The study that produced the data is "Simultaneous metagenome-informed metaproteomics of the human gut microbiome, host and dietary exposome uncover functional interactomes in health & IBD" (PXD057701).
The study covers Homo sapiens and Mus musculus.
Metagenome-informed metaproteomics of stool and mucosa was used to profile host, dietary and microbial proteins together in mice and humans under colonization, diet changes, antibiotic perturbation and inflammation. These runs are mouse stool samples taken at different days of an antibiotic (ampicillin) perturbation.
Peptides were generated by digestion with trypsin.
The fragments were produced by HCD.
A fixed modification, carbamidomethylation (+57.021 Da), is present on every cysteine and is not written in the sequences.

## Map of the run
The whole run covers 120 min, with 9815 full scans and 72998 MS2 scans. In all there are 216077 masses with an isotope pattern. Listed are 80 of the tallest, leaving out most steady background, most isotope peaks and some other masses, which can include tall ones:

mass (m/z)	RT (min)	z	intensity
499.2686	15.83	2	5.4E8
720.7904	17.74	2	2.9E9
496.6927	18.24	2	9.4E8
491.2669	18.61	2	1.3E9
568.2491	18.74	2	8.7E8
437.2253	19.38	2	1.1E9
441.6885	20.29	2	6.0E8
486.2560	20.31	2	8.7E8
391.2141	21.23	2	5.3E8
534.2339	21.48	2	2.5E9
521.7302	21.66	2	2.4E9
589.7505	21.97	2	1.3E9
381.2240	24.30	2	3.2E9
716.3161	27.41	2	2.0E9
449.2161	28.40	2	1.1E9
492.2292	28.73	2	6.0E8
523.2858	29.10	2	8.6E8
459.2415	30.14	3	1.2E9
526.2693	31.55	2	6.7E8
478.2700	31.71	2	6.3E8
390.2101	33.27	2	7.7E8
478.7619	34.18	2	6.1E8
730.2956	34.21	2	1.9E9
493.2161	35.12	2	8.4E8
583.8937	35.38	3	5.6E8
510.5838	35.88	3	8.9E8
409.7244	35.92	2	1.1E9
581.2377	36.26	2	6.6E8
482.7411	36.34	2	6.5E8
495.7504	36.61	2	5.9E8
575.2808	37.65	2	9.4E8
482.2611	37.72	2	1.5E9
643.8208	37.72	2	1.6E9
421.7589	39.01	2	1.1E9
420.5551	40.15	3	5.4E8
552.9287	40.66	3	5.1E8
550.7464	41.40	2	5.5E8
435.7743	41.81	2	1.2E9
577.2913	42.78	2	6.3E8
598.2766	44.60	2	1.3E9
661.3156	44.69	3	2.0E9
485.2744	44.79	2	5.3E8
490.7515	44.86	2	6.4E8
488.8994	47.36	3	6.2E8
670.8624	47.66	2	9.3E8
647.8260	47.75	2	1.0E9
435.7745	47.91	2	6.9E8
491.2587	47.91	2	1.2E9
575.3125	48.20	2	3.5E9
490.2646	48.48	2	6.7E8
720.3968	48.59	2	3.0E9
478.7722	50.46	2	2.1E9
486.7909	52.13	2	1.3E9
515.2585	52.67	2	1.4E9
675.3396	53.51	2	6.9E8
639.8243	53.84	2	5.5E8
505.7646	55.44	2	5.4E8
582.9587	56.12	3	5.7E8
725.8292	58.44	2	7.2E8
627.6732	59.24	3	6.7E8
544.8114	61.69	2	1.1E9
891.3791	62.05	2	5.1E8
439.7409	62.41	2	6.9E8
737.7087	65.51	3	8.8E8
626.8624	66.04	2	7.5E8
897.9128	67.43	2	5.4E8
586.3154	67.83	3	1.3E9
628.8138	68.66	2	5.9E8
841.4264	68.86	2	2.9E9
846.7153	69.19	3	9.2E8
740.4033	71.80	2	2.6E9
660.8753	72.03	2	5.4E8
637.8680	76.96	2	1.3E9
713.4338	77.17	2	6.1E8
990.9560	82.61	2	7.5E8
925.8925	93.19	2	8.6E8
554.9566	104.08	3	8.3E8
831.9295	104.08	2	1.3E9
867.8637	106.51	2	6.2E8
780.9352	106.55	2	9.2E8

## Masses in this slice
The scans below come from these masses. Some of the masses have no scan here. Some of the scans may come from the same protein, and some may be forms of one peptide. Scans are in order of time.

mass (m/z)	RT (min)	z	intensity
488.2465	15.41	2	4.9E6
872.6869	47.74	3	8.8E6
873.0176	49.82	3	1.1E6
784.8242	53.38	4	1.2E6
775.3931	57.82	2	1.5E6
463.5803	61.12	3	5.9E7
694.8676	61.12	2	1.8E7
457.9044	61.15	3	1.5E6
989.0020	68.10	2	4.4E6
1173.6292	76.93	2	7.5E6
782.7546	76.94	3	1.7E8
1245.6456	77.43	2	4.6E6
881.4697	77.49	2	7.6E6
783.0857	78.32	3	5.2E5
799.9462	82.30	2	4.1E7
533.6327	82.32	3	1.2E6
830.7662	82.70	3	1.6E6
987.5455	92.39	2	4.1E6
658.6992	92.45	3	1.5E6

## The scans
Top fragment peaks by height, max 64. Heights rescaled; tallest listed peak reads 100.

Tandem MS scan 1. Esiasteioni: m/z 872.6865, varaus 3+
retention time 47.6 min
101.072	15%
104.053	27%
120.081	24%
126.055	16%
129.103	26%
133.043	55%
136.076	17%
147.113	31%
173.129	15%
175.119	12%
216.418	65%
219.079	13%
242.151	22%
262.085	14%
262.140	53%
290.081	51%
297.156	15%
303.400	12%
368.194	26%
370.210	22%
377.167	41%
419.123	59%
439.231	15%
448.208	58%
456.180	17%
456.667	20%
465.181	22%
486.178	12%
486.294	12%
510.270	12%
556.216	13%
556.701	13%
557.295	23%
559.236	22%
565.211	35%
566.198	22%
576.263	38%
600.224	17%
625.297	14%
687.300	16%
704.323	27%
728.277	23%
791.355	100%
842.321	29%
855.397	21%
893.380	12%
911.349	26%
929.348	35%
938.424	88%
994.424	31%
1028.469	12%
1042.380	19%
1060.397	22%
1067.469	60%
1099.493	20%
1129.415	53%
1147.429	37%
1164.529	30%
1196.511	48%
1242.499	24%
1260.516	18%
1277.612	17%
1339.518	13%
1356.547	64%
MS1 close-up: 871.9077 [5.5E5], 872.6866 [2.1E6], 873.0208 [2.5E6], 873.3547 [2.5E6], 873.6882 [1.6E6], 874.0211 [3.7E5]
Assignment: STCHNQNSMSICEEFSQQADDK
Assignment confidence: 99%
Lower-ranked matches: none
Protein: Pregnancy zone protein (Pzp, Q61838, Mus musculus)
Peak identities: 147.113 y1 | 262.140 y2 | 377.167 y3 | 448.208 y4 | 576.263 y5 | 704.323 y6 | 791.355 y7 | 938.424 y8 | 1067.469 y9 | 1196.511 y10 | 1356.547 y11 | 486.178 b4 | 600.224 b5 | 728.277 b6 | 842.321 b7 | 929.348 b8 | 465.181 b8++ | 1060.397 b9 | 1147.429 b10 | 1260.516 b11 | 129.103 y1-H2O | 559.236 y5-NH3 | 687.300 y6-NH3 | 1339.518 y11-NH3 | 911.349 b8-H2O | 456.180 b8-H2O++ | 456.667 b8-NH3++ | 1042.380 b9-H2O | 1129.415 b10-H2O | 565.211 b10-H2O++ | 1242.499 b11-H2O | 219.079 internal SM | 262.085 internal TC | 290.081 internal CE | 419.123 internal CEE | 101.072 imm(Q) | 104.053 imm(M) | 120.081 imm(F) | 133.043 imm(C(cam))

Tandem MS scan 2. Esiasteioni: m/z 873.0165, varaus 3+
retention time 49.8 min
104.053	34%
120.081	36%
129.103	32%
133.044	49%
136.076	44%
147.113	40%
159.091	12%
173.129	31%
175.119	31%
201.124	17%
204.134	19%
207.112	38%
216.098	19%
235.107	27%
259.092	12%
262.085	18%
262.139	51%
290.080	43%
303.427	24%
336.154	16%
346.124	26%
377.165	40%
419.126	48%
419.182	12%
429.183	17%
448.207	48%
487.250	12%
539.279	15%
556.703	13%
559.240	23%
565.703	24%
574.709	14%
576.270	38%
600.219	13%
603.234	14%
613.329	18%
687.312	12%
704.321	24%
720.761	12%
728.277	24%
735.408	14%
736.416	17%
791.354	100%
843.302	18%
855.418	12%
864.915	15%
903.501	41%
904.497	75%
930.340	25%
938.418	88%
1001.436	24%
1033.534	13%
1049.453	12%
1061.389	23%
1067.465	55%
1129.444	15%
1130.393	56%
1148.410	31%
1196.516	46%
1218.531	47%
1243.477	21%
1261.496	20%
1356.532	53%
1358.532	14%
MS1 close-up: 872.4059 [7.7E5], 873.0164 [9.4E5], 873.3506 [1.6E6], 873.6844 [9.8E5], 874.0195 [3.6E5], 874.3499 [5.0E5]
Relative to scan 1, this peptide measures about 0.99 Da heavier. The peaks in common include scan 1's y4, y5, y6, y7, y8, y9, y10 and y11. Shifted by that mass: that scan's b7 to 843.302, b8 to 930.340, b9 to 1061.389, b10 to 1148.410, b11 to 1261.496.
Assignment: STCHNQN(deam)SMSICEEFSQQADDK
Assignment confidence: 98%
Lower-ranked matches: none
Protein: Pregnancy zone protein (Pzp, Q61838, Mus musculus)
Peak identities: 147.113 y1 | 262.139 y2 | 377.165 y3 | 448.207 y4 | 576.270 y5 | 704.321 y6 | 791.354 y7 | 938.418 y8 | 1067.465 y9 | 1196.516 y10 | 1356.532 y11 | 600.219 b5 | 728.277 b6 | 843.302 b7 | 930.340 b8 | 1061.389 b9 | 1148.410 b10 | 574.709 b10++ | 1261.496 b11 | 129.103 y1-H2O | 559.240 y5-NH3 | 1049.453 y9-H2O | 1130.393 b10-H2O | 565.703 b10-H2O++ | 1243.477 b11-H2O | 173.129 internal SI-CO | 201.124 internal SI | 207.112 internal FS-CO | 216.098 internal SQ | 235.107 internal FS | 259.092 internal EE | 262.085 internal TC | 290.080 internal CE | 419.126 internal CEE | 104.053 imm(M) | 120.081 imm(F) | 133.044 imm(C(cam))

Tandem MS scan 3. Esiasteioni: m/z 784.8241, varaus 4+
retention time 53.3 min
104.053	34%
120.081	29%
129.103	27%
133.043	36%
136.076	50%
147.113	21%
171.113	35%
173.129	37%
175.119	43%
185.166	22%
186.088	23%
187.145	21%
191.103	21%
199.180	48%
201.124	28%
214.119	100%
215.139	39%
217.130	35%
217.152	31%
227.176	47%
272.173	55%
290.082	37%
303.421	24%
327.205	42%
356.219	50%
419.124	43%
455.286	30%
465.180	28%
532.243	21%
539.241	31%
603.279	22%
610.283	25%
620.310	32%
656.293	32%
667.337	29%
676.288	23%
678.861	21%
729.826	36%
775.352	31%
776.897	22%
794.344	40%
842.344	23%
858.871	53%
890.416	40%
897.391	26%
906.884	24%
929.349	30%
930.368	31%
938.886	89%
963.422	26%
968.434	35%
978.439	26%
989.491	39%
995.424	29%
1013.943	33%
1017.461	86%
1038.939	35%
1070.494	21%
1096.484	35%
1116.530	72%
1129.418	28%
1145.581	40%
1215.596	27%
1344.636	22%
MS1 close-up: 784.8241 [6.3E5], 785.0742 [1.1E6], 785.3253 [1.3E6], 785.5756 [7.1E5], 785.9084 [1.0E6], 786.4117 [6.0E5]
Compared with scan 1, this peptide measures about 520.23 Da heavier. The peaks in common include scan 1's b8 and b8++. Shifted by that mass: scan 1's y1 to 667.337 (y5 here), y3 to 897.391 (y7 here), y4 to 968.434 (y8 here), y5 to 1096.484 (y9 here).
Assignment: STCHNQNSMSICEEFSQQADDKGCFR
Assignment confidence: 99%
Lower-ranked matches: none
Protein: Pregnancy zone protein (Pzp, Q61838, Mus musculus)
Peak identities: 175.119 y1 | 539.241 y4 | 667.337 y5 | 897.391 y7 | 968.434 y8 | 1096.484 y9 | 656.293 y11++ | 729.826 y12++ | 794.344 y13++ | 858.871 y14++ | 938.886 y15++ | 995.424 y16++ | 1038.939 y17++ | 929.349 b8 | 465.180 b8++ | 930.368 y15-NH3++ | 1129.418 b10-H2O | 419.124 internal CEE | 104.053 imm(M) | 120.081 imm(F) | 133.043 imm(C(cam))

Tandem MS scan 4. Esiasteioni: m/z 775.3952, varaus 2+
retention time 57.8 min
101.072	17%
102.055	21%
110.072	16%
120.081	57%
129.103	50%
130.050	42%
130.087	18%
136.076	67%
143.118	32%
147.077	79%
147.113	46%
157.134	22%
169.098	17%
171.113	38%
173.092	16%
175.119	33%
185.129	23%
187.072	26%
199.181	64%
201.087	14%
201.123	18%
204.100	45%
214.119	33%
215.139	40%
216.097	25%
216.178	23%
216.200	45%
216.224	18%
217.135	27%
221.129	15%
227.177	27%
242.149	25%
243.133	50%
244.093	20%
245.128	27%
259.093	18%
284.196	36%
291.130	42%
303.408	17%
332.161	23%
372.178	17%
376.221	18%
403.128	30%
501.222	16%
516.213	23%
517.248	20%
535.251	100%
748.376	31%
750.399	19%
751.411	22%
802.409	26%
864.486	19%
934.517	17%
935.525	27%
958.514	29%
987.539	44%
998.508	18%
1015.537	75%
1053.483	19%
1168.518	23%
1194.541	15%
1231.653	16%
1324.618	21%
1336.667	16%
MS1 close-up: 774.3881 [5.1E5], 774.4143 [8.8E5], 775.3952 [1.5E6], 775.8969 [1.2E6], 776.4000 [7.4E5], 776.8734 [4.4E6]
Assignment: VNTNYRPGLPFSGQ
Assignment confidence: 99%
Lower-ranked matches: none
Protein: Pregnancy zone protein (Pzp, Q61838, Mus musculus)
Peak identities: 147.077 y1 | 204.100 y2 | 291.130 y3 | 535.251 y5 | 802.409 y8 | 958.514 y9 | 1336.667 y12 | 214.119 b2 | 748.376 b6 | 1015.537 b9 | 130.050 y1-NH3 | 187.072 y2-NH3 | 998.508 b9-NH3 | 987.539 a9 | 332.161 internal PFS | 101.072 imm(Q) | 120.081 imm(F) | 136.076 imm(Y)

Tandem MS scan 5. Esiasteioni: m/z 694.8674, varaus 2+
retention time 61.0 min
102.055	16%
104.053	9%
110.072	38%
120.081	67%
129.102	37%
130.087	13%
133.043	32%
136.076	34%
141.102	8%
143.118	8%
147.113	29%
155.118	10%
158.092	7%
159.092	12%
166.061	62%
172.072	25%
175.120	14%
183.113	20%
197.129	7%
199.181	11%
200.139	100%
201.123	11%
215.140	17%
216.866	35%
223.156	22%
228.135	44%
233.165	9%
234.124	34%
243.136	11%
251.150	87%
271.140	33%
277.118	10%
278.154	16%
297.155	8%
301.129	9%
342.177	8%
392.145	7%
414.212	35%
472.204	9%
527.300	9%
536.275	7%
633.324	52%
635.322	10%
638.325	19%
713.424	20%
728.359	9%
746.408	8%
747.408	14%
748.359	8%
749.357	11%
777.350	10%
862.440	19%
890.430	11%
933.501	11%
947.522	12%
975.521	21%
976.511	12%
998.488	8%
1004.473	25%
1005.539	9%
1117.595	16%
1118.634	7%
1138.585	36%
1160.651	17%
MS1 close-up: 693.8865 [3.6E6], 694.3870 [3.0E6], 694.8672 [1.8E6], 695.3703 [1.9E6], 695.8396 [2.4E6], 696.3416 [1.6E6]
Assignment: IHYLLNEDIMK
Assignment confidence: 99%
Lower-ranked matches: none
Protein: Pregnancy zone protein (Pzp, Q61838, Mus musculus)
Peak identities: 147.113 y1 | 278.154 y2 | 749.357 y6 | 862.440 y7 | 975.521 y8 | 1138.585 y9 | 638.325 y10++ | 251.150 b2 | 414.212 b3 | 527.300 b4 | 998.488 b8 | 129.102 y1-H2O | 130.087 y1-NH3 | 223.156 a2 | 472.204 internal LNED | 102.055 imm(E) | 104.053 imm(M) | 110.072 imm(H) | 136.076 imm(Y)

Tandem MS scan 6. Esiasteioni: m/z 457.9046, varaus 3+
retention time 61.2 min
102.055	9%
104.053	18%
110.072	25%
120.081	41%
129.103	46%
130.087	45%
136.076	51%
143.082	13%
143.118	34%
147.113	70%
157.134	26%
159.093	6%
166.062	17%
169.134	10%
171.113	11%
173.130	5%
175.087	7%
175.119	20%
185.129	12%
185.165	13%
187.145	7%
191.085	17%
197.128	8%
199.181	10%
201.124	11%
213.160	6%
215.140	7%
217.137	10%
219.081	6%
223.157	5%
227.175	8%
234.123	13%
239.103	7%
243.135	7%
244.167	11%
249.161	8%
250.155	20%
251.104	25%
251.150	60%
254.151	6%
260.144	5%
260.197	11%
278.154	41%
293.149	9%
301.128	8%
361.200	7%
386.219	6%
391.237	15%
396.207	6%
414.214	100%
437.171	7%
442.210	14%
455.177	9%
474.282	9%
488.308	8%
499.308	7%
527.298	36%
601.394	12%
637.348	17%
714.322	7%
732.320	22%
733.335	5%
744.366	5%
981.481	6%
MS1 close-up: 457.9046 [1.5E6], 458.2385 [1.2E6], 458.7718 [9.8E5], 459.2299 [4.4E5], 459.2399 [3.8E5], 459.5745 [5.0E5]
Against scan 5, this peptide measures about 17.03 Da lighter. Recurring here: that scan's b2, b3, b4, y1 and y2. Shifted by that mass: that scan's y6 to 732.320.
Assignment: IHYLLN(-nh3)EDIMK
Assignment confidence: 70%
Lower-ranked matches: none
Protein: Pregnancy zone protein (Pzp, Q61838, Mus musculus), if the peptide is right
Peak identities: 147.113 y1 | 278.154 y2 | 391.237 y3 | 732.320 y6 | 251.150 b2 | 414.214 b3 | 527.298 b4 | 129.103 y1-H2O | 130.087 y1-NH3 | 260.144 y2-H2O | 396.207 b3-H2O | 223.157 a2 | 386.219 a3 | 199.181 internal LL-CO | 227.175 internal LL | 301.128 internal HY | 455.177 internal LN(-nh3)ED | 102.055 imm(E) | 104.053 imm(M) | 110.072 imm(H) | 136.076 imm(Y)

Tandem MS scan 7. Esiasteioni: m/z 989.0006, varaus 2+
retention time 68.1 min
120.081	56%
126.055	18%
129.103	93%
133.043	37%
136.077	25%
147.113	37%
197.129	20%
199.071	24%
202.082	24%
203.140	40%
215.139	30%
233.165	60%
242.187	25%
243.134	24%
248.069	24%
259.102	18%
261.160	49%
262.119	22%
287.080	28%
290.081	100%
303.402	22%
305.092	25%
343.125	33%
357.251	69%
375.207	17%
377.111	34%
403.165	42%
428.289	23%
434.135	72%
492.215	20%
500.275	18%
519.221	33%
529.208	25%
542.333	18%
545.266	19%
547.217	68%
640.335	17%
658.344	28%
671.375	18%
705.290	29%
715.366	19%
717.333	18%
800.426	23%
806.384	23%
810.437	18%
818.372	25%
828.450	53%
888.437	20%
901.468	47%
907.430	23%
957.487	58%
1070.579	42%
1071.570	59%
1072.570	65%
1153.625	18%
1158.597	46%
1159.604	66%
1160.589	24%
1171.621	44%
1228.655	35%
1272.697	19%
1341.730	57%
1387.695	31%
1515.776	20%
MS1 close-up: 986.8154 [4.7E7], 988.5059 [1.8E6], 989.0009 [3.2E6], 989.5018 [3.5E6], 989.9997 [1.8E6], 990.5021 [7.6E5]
Assignment: IKEEGTGIELTGIGSCEIA
Assignment confidence: 99%
Lower-ranked matches: none
Protein: Pregnancy zone protein (Pzp, Q61838, Mus musculus)
Peak identities: 203.140 y2 | 492.215 y4 | 806.384 y8 | 907.430 y9 | 242.187 b2 | 500.275 b4 | 658.344 b6 | 715.366 b7 | 828.450 b8 | 957.487 b9 | 1070.579 b10 | 1171.621 b11 | 1228.655 b12 | 1341.730 b13 | 671.375 b13++ | 640.335 b6-H2O | 810.437 b8-H2O | 1153.625 b11-H2O | 287.080 internal GSC-H2O | 305.092 internal GSC | 403.165 internal CEI | 434.135 internal GSCE | 133.043 imm(C(cam))

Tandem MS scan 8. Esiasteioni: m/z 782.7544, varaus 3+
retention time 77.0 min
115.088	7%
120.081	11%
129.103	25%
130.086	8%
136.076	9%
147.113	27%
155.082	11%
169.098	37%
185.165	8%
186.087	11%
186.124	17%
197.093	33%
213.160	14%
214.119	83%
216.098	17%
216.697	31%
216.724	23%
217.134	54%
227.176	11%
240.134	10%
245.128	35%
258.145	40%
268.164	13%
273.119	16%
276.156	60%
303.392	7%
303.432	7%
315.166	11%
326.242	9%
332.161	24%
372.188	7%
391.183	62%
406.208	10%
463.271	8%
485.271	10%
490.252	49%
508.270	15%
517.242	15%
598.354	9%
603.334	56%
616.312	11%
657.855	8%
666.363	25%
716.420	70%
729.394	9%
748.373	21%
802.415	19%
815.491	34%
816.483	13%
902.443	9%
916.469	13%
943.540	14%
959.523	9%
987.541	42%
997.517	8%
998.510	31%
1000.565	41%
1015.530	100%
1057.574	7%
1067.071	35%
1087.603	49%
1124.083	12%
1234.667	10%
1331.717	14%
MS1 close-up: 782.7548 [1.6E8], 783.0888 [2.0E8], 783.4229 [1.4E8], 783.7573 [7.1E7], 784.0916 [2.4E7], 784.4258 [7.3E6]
Relative to scan 4, this peptide measures about 796.47 Da heavier. Shared peaks include scan 4's b2, b6 and b9. Moved by the same mass: that scan's y1 to 943.540 (y8 here), y2 to 1000.565 (y9 here), y3 to 1087.603 (y10 here), y5 to 1331.717 (y12 here).
Assignment: VNTNYRPGLPFSGQVLLVDEK
Assignment confidence: 99%
Lower-ranked matches: none
Protein: Pregnancy zone protein (Pzp, Q61838, Mus musculus)
Peak identities: 147.113 y1 | 276.156 y2 | 391.183 y3 | 490.252 y4 | 603.334 y5 | 716.420 y6 | 815.491 y7 | 943.540 y8 | 1000.565 y9 | 1087.603 y10 | 1234.667 y11 | 1331.717 y12 | 666.363 y12++ | 959.523 y17++ | 1067.071 y19++ | 1124.083 y20++ | 214.119 b2 | 315.166 b3 | 748.373 b6 | 902.443 b8 | 1015.530 b9 | 508.270 b9++ | 129.103 y1-H2O | 130.086 y1-NH3 | 258.145 y2-H2O | 463.271 y8-H2O++ | 657.855 y12-NH3++ | 197.093 b2-NH3 | 997.517 b9-H2O | 998.510 b9-NH3 | 186.124 a2 | 987.541 a9 | 155.082 internal PG | 185.165 internal VL-CO | 186.087 internal GQ | 213.160 internal VL | 216.098 internal NT | 217.134 internal PF-CO | 227.176 internal LL | 245.128 internal PF | 268.164 internal PGL | 273.119 internal SGQ | 326.242 internal VLL | 332.161 internal PFS | 372.188 internal SGQV | 517.242 internal PFSGQ | 616.312 internal PFSGQV | 120.081 imm(F) | 136.076 imm(Y)

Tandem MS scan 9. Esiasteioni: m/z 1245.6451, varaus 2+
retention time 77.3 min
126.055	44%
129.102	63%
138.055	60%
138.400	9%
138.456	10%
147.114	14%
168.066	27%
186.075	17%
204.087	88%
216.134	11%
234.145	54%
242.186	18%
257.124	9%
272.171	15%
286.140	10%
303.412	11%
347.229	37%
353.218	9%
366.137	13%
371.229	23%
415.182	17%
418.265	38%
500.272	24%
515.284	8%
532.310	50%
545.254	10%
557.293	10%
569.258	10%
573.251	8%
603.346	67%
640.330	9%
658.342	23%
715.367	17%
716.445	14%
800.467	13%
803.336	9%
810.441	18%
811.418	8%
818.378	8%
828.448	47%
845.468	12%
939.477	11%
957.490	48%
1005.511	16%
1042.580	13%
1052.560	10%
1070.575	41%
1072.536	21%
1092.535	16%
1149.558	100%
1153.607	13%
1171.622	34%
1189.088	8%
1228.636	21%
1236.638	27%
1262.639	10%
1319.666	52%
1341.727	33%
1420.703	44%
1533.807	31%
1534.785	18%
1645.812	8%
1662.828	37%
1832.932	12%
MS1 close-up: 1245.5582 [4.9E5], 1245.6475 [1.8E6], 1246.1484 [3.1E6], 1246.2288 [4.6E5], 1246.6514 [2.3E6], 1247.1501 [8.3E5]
Against scan 7, the neutral mass is about 513.29 Da heavier. Shared peaks include that scan's b6, b7, b8, b9, b10, b11, b12 and b13. Shifted by that mass: scan 7's y4 to 1005.511 (y9 here), y8 to 1319.666 (y13 here), y9 to 1420.703 (y14 here).
Assignment: IKEEGTGIELTGIGSCEIANALSK
Assignment confidence: 99%
Lower-ranked matches: none
Protein: Pregnancy zone protein (Pzp, Q61838, Mus musculus)
Peak identities: 147.114 y1 | 234.145 y2 | 347.229 y3 | 418.265 y4 | 532.310 y5 | 603.346 y6 | 845.468 y8 | 1005.511 y9 | 1092.535 y10 | 1149.558 y11 | 1262.639 y12 | 1319.666 y13 | 1420.703 y14 | 1533.807 y15 | 1662.828 y16 | 1832.932 y18 | 1189.088 y23++ | 242.186 b2 | 371.229 b3 | 500.272 b4 | 557.293 b5 | 658.342 b6 | 715.367 b7 | 828.448 b8 | 957.490 b9 | 1070.575 b10 | 1171.622 b11 | 1228.636 b12 | 1341.727 b13 | 1645.812 b16 | 1072.536 b21++ | 129.102 y1-H2O | 216.134 y2-H2O | 515.284 y5-NH3 | 353.218 b3-H2O | 640.330 b6-H2O | 810.441 b8-H2O | 811.418 b8-NH3 | 939.477 b9-H2O | 1052.560 b10-H2O | 1153.607 b11-H2O | 1042.580 a10 | 1236.638 p-H2O++ | 257.124 internal ANA

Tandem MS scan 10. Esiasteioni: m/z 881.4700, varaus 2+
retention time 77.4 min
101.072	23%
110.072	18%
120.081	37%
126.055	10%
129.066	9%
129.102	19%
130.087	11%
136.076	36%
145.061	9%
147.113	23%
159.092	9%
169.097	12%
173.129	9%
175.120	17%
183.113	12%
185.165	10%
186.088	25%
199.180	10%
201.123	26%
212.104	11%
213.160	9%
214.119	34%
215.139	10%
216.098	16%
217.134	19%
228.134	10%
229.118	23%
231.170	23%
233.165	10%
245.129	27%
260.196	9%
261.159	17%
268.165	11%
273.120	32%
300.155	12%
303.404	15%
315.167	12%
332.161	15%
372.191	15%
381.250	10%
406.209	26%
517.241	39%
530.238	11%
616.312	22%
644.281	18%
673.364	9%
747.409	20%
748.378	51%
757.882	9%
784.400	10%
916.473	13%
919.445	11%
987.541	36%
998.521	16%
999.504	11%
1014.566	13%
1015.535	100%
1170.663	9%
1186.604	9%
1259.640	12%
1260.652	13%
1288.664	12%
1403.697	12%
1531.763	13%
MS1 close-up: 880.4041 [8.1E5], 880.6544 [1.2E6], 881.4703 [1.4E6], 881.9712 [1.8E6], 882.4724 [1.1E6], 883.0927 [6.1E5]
Compared with scan 4, this peptide measures about 212.15 Da heavier. The peaks in common include scan 4's b2, b6 and b9. Moved by the same mass: scan 4's y5 to 747.409 (y7 here), y8 to 1014.566 (y10 here), y9 to 1170.663 (y11 here).
Assignment: VNTNYRPGLPFSGQVL
Assignment confidence: 99%
Lower-ranked matches: none
Protein: Pregnancy zone protein (Pzp, Q61838, Mus musculus)
Peak identities: 231.170 y2 | 747.409 y7 | 1014.566 y10 | 1170.663 y11 | 214.119 b2 | 315.167 b3 | 748.378 b6 | 1015.535 b9 | 1259.640 b11 | 1403.697 b13 | 1531.763 b14 | 213.160 y2-H2O | 998.521 b9-NH3 | 757.882 b14-NH3++ | 987.541 a9 | 268.165 internal PGL | 273.120 internal SGQ | 332.161 internal PFS | 372.191 internal SGQV | 517.241 internal PFSGQ | 616.312 internal PFSGQV | 101.072 imm(Q) | 120.081 imm(F) | 136.076 imm(Y) | 1260.652 b11 isotope

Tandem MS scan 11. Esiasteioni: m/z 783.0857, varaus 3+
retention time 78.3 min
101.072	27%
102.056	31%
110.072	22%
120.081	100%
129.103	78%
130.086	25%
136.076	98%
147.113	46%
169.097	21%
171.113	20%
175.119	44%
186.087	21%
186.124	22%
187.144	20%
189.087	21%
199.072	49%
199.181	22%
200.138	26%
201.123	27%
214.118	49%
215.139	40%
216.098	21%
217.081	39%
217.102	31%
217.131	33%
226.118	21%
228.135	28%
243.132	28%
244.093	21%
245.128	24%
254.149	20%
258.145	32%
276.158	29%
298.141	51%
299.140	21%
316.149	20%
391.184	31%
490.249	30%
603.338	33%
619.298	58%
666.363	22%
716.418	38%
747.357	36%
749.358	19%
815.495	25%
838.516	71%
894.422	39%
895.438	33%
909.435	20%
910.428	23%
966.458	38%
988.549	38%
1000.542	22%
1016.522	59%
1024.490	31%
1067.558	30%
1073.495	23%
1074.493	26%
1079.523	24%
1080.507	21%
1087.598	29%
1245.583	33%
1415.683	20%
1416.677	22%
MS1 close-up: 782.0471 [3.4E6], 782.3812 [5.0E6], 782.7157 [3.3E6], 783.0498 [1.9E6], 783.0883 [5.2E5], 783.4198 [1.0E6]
Against scan 8, the neutral mass is about 0.99 Da heavier. The peaks in common include that scan's y2, y3, y4, y5, y6, y7, y10 and y12++. Shifted by that mass, divided by the ion's charge: that scan's b6 to 749.358, b9 to 1016.522, y19++ to 1067.558.
Assignment: VNTN(deam)YRPGLPFSGQVLLVDEK
Assignment confidence: 55%
Lower-ranked matches: VN(deam)TNYRPGLPFSGQVLLVDEK (prob. 10%)
Protein: Pregnancy zone protein (Pzp, Q61838, Mus musculus), if the peptide is right
Peak identities under the best match: 147.113 y1 | 276.158 y2 | 391.184 y3 | 490.249 y4 | 603.338 y5 | 716.418 y6 | 815.495 y7 | 1087.598 y10 | 666.363 y12++ | 1067.558 y19++ | 214.118 b2 | 749.358 b6 | 1016.522 b9 | 129.103 y1-H2O | 130.086 y1-NH3 | 258.145 y2-H2O | 298.141 b3-NH3 | 186.124 a2 | 101.072 imm(Q) | 102.056 imm(E) | 120.081 imm(F) | 136.076 imm(Y)

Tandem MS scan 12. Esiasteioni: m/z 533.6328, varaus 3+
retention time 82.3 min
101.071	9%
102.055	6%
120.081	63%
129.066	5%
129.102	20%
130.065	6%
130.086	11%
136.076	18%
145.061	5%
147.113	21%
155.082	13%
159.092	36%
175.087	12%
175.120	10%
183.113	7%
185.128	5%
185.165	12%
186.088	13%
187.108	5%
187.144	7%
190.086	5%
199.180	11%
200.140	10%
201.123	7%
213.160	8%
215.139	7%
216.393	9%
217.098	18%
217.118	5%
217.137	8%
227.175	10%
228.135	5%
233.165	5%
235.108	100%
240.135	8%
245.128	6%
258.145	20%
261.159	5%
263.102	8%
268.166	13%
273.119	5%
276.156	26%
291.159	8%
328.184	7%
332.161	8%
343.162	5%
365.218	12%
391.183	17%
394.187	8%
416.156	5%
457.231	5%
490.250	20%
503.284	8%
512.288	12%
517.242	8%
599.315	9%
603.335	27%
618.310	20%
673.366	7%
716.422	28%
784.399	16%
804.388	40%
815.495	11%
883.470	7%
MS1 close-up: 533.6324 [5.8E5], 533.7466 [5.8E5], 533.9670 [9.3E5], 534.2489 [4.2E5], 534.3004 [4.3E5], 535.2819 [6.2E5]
Against scan 8, the neutral mass is about 747.36 Da lighter. Shared peaks include that scan's y1, y2, y3, y4, y5, y6 and y7. Moved by the same mass: that scan's b8 to 155.082 (b2 here), b9 to 268.166 (b3 here).
Assignment: PGLPFSGQVLLVDEK
Assignment confidence: 99%
Lower-ranked matches: none
Protein: Pregnancy zone protein (Pzp, Q61838, Mus musculus)
Peak identities: 147.113 y1 | 276.156 y2 | 391.183 y3 | 490.250 y4 | 603.335 y5 | 716.422 y6 | 815.495 y7 | 155.082 b2 | 268.166 b3 | 365.218 b4 | 512.288 b5 | 599.315 b6 | 784.399 b8 | 883.470 b9 | 129.102 y1-H2O | 130.086 y1-NH3 | 258.145 y2-H2O | 273.119 internal SGQ | 328.184 internal LVD | 332.161 internal PFS | 457.231 internal LVDE | 517.242 internal PFSGQ | 101.071 imm(Q) | 102.055 imm(E) | 120.081 imm(F)

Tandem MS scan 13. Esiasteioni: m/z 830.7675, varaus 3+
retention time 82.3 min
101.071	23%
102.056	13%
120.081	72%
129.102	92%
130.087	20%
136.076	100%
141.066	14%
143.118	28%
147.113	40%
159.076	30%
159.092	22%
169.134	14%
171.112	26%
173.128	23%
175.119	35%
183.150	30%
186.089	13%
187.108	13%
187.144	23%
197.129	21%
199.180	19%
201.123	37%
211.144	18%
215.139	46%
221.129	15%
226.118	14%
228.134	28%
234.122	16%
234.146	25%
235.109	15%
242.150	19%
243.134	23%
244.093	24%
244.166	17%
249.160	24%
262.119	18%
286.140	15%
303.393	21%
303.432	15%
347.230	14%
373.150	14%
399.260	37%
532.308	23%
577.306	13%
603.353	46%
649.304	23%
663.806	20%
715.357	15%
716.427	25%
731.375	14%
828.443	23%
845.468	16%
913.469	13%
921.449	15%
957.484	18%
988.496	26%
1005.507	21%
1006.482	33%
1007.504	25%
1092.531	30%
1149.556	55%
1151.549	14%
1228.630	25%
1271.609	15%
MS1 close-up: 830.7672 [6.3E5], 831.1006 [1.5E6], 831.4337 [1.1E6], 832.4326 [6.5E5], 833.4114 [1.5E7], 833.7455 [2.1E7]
Same neutral mass as scan 9, in a different charge state, but 5 min later. Recurring here: that scan's y2, y3, y5, y6, y8, y9, y10 and y11.
Assignment: IKEEGTGIELTGIGSCEIANALSK
Assignment confidence: 99%
Lower-ranked matches: none
Protein: Pregnancy zone protein (Pzp, Q61838, Mus musculus)
Peak identities: 147.113 y1 | 234.146 y2 | 347.230 y3 | 532.308 y5 | 603.353 y6 | 716.427 y7 | 845.468 y8 | 1005.507 y9 | 1092.531 y10 | 1149.556 y11 | 715.357 b7 | 828.443 b8 | 957.484 b9 | 1228.630 b12 | 129.102 y1-H2O | 130.087 y1-NH3 | 201.123 y4-NH3++ | 577.306 b11-H2O++ | 228.134 internal GIG | 102.056 imm(E)

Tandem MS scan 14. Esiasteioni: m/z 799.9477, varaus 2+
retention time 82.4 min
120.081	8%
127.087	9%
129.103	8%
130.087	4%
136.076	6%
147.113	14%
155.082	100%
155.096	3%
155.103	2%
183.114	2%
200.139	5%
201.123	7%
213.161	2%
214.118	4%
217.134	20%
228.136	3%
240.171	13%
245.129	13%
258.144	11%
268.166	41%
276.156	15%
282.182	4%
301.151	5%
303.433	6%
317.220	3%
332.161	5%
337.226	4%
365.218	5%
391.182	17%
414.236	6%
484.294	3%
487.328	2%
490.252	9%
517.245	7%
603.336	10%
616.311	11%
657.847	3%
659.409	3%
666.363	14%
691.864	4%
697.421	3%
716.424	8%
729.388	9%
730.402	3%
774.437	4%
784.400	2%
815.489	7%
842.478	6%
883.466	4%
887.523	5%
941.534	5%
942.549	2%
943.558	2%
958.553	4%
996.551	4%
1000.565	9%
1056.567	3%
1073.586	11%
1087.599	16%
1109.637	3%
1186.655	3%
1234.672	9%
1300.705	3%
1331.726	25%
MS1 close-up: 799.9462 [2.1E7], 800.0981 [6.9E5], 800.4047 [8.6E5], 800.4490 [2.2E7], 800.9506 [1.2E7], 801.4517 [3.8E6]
Same neutral mass as scan 12, in a different charge state and at about the same time. Shared peaks include that scan's b9, y1, y2, y3, y4, y5, y6 and y7.
Assignment: PGLPFSGQVLLVDEK
Assignment confidence: 99%
Lower-ranked matches: none
Protein: Pregnancy zone protein (Pzp, Q61838, Mus musculus)
Peak identities: 147.113 y1 | 276.156 y2 | 391.182 y3 | 490.252 y4 | 603.336 y5 | 716.424 y6 | 815.489 y7 | 943.558 y8 | 1000.565 y9 | 1087.599 y10 | 1234.672 y11 | 1331.726 y12 | 666.363 y12++ | 155.082 b2 | 268.166 b3 | 365.218 b4 | 784.400 b8 | 883.466 b9 | 996.551 b10 | 1109.637 b11 | 129.103 y1-H2O | 130.087 y1-NH3 | 258.144 y2-H2O | 657.847 y12-NH3++ | 127.087 a2 | 240.171 a3 | 337.226 a4 | 200.139 internal QV-CO | 213.161 internal VL | 217.134 internal PF-CO | 228.136 internal QV | 245.129 internal PF | 332.161 internal PFS | 517.245 internal PFSGQ | 616.311 internal PFSGQV | 120.081 imm(F)

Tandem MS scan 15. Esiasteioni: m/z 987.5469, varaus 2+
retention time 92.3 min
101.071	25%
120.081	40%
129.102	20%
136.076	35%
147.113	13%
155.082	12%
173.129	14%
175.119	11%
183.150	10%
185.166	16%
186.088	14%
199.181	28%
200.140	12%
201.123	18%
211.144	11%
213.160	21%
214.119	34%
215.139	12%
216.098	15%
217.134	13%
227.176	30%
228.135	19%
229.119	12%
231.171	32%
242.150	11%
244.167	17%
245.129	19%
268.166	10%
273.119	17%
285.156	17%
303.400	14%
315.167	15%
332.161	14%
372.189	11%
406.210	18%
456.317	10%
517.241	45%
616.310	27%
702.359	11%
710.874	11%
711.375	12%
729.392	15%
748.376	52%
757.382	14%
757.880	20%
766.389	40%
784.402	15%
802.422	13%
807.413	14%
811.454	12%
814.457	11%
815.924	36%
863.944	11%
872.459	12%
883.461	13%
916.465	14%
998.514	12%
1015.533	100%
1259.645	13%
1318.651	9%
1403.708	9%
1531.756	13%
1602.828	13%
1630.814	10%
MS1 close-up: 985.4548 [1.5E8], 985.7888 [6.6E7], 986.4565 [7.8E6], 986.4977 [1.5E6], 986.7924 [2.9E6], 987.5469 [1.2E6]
Compared with scan 10, the neutral mass is about 212.15 Da heavier. Shared peaks include that scan's b2, b3, b6, b9, b11, b13 and b14.
Assignment: VNTNYRPGLPFSGQVLLV
Assignment confidence: 99%
Lower-ranked matches: none
Protein: Pregnancy zone protein (Pzp, Q61838, Mus musculus)
Peak identities: 231.171 y2 | 214.119 b2 | 315.167 b3 | 748.376 b6 | 1015.533 b9 | 1259.645 b11 | 1403.708 b13 | 702.359 b13++ | 1531.756 b14 | 766.389 b14++ | 815.924 b15++ | 872.459 b16++ | 213.160 y2-H2O | 998.514 b9-NH3 | 757.382 b14-H2O++ | 757.880 b14-NH3++ | 807.413 b15-NH3++ | 863.944 b16-NH3++ | 155.082 internal PG | 183.150 internal LP-CO | 186.088 internal GQ | 199.181 internal LL-CO | 200.140 internal QV-CO | 211.144 internal LP | 216.098 internal NT | 217.134 internal PF-CO | 227.176 internal LL | 228.135 internal QV | 245.129 internal PF | 268.166 internal PGL | 273.119 internal SGQ | 285.156 internal GQV | 332.161 internal PFS | 372.189 internal SGQV | 517.241 internal PFSGQ | 616.310 internal PFSGQV | 101.071 imm(Q) | 120.081 imm(F) | 136.076 imm(Y)

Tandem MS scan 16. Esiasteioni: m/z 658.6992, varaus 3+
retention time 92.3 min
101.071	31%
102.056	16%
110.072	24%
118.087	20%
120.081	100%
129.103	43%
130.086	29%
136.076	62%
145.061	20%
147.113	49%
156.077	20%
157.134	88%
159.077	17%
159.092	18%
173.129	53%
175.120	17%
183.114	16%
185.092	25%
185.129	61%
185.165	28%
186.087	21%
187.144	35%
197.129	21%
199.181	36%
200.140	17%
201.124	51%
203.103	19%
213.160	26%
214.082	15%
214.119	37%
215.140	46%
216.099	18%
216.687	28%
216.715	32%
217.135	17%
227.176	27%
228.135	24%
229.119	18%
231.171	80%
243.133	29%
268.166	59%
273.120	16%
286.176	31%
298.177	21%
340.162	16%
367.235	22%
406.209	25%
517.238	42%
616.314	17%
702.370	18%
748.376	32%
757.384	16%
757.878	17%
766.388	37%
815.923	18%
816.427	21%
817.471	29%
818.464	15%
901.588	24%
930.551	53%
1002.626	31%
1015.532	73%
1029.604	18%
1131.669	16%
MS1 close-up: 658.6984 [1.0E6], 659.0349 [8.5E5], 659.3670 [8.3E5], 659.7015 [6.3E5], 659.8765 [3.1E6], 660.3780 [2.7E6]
Same neutral mass as scan 15, at another charge and at about the same time. Recurring here: that scan's b2, b6, b9, b14++, b15++ and y2.
Assignment: VNTNYRPGLPFSGQVLLV
Assignment confidence: 90%
Lower-ranked matches: none
Protein: Pregnancy zone protein (Pzp, Q61838, Mus musculus)
Peak identities: 118.087 y1 | 231.171 y2 | 214.119 b2 | 748.376 b6 | 1015.532 b9 | 766.388 b14++ | 815.923 b15++ | 213.160 y2-H2O | 757.384 b14-H2O++ | 757.878 b14-NH3++ | 268.166 internal PGL | 273.120 internal SGQ | 517.238 internal PFSGQ | 616.314 internal PFSGQV | 101.071 imm(Q) | 120.081 imm(F) | 136.076 imm(Y) | 816.427 b15++ isotope

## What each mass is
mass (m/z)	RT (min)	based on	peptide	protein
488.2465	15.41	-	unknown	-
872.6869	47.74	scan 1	STCHNQNSMSICEEFSQQADDK	Pzp
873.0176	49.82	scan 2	STCHNQN(deam)SMSICEEFSQQADDK	Pzp
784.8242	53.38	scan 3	STCHNQNSMSICEEFSQQADDKGCFR	Pzp
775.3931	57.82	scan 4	VNTNYRPGLPFSGQ	Pzp
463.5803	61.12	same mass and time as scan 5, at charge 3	IHYLLNEDIMK	Pzp
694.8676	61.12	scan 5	IHYLLNEDIMK	Pzp
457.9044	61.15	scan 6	IHYLLN(-nh3)EDIMK (uncertain)	Pzp, if the peptide is right
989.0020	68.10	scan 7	IKEEGTGIELTGIGSCEIA	Pzp
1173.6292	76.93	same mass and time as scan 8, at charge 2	VNTNYRPGLPFSGQVLLVDEK	Pzp
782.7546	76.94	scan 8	VNTNYRPGLPFSGQVLLVDEK	Pzp
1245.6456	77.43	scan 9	IKEEGTGIELTGIGSCEIANALSK	Pzp
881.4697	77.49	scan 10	VNTNYRPGLPFSGQVL	Pzp
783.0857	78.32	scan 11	VNTN(deam)YRPGLPFSGQVLLVDEK (uncertain)	Pzp, if the peptide is right
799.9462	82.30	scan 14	PGLPFSGQVLLVDEK	Pzp
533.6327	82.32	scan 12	PGLPFSGQVLLVDEK	Pzp
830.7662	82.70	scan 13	IKEEGTGIELTGIGSCEIANALSK	Pzp
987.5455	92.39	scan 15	VNTNYRPGLPFSGQVLLV	Pzp
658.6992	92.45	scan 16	VNTNYRPGLPFSGQVLLV	Pzp

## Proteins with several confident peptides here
- Scans 1, 2, 3, 4, 5, 7, 8, 9, 10, 12, 13, 14, 15 and 16: 10 peptides of Pregnancy zone protein (Pzp, Q61838, Mus musculus). These scans cover residues 275-300, 325-348, 354-374 and 477-487 of its 1495 residues. Scans 6 and 11 may belong here too.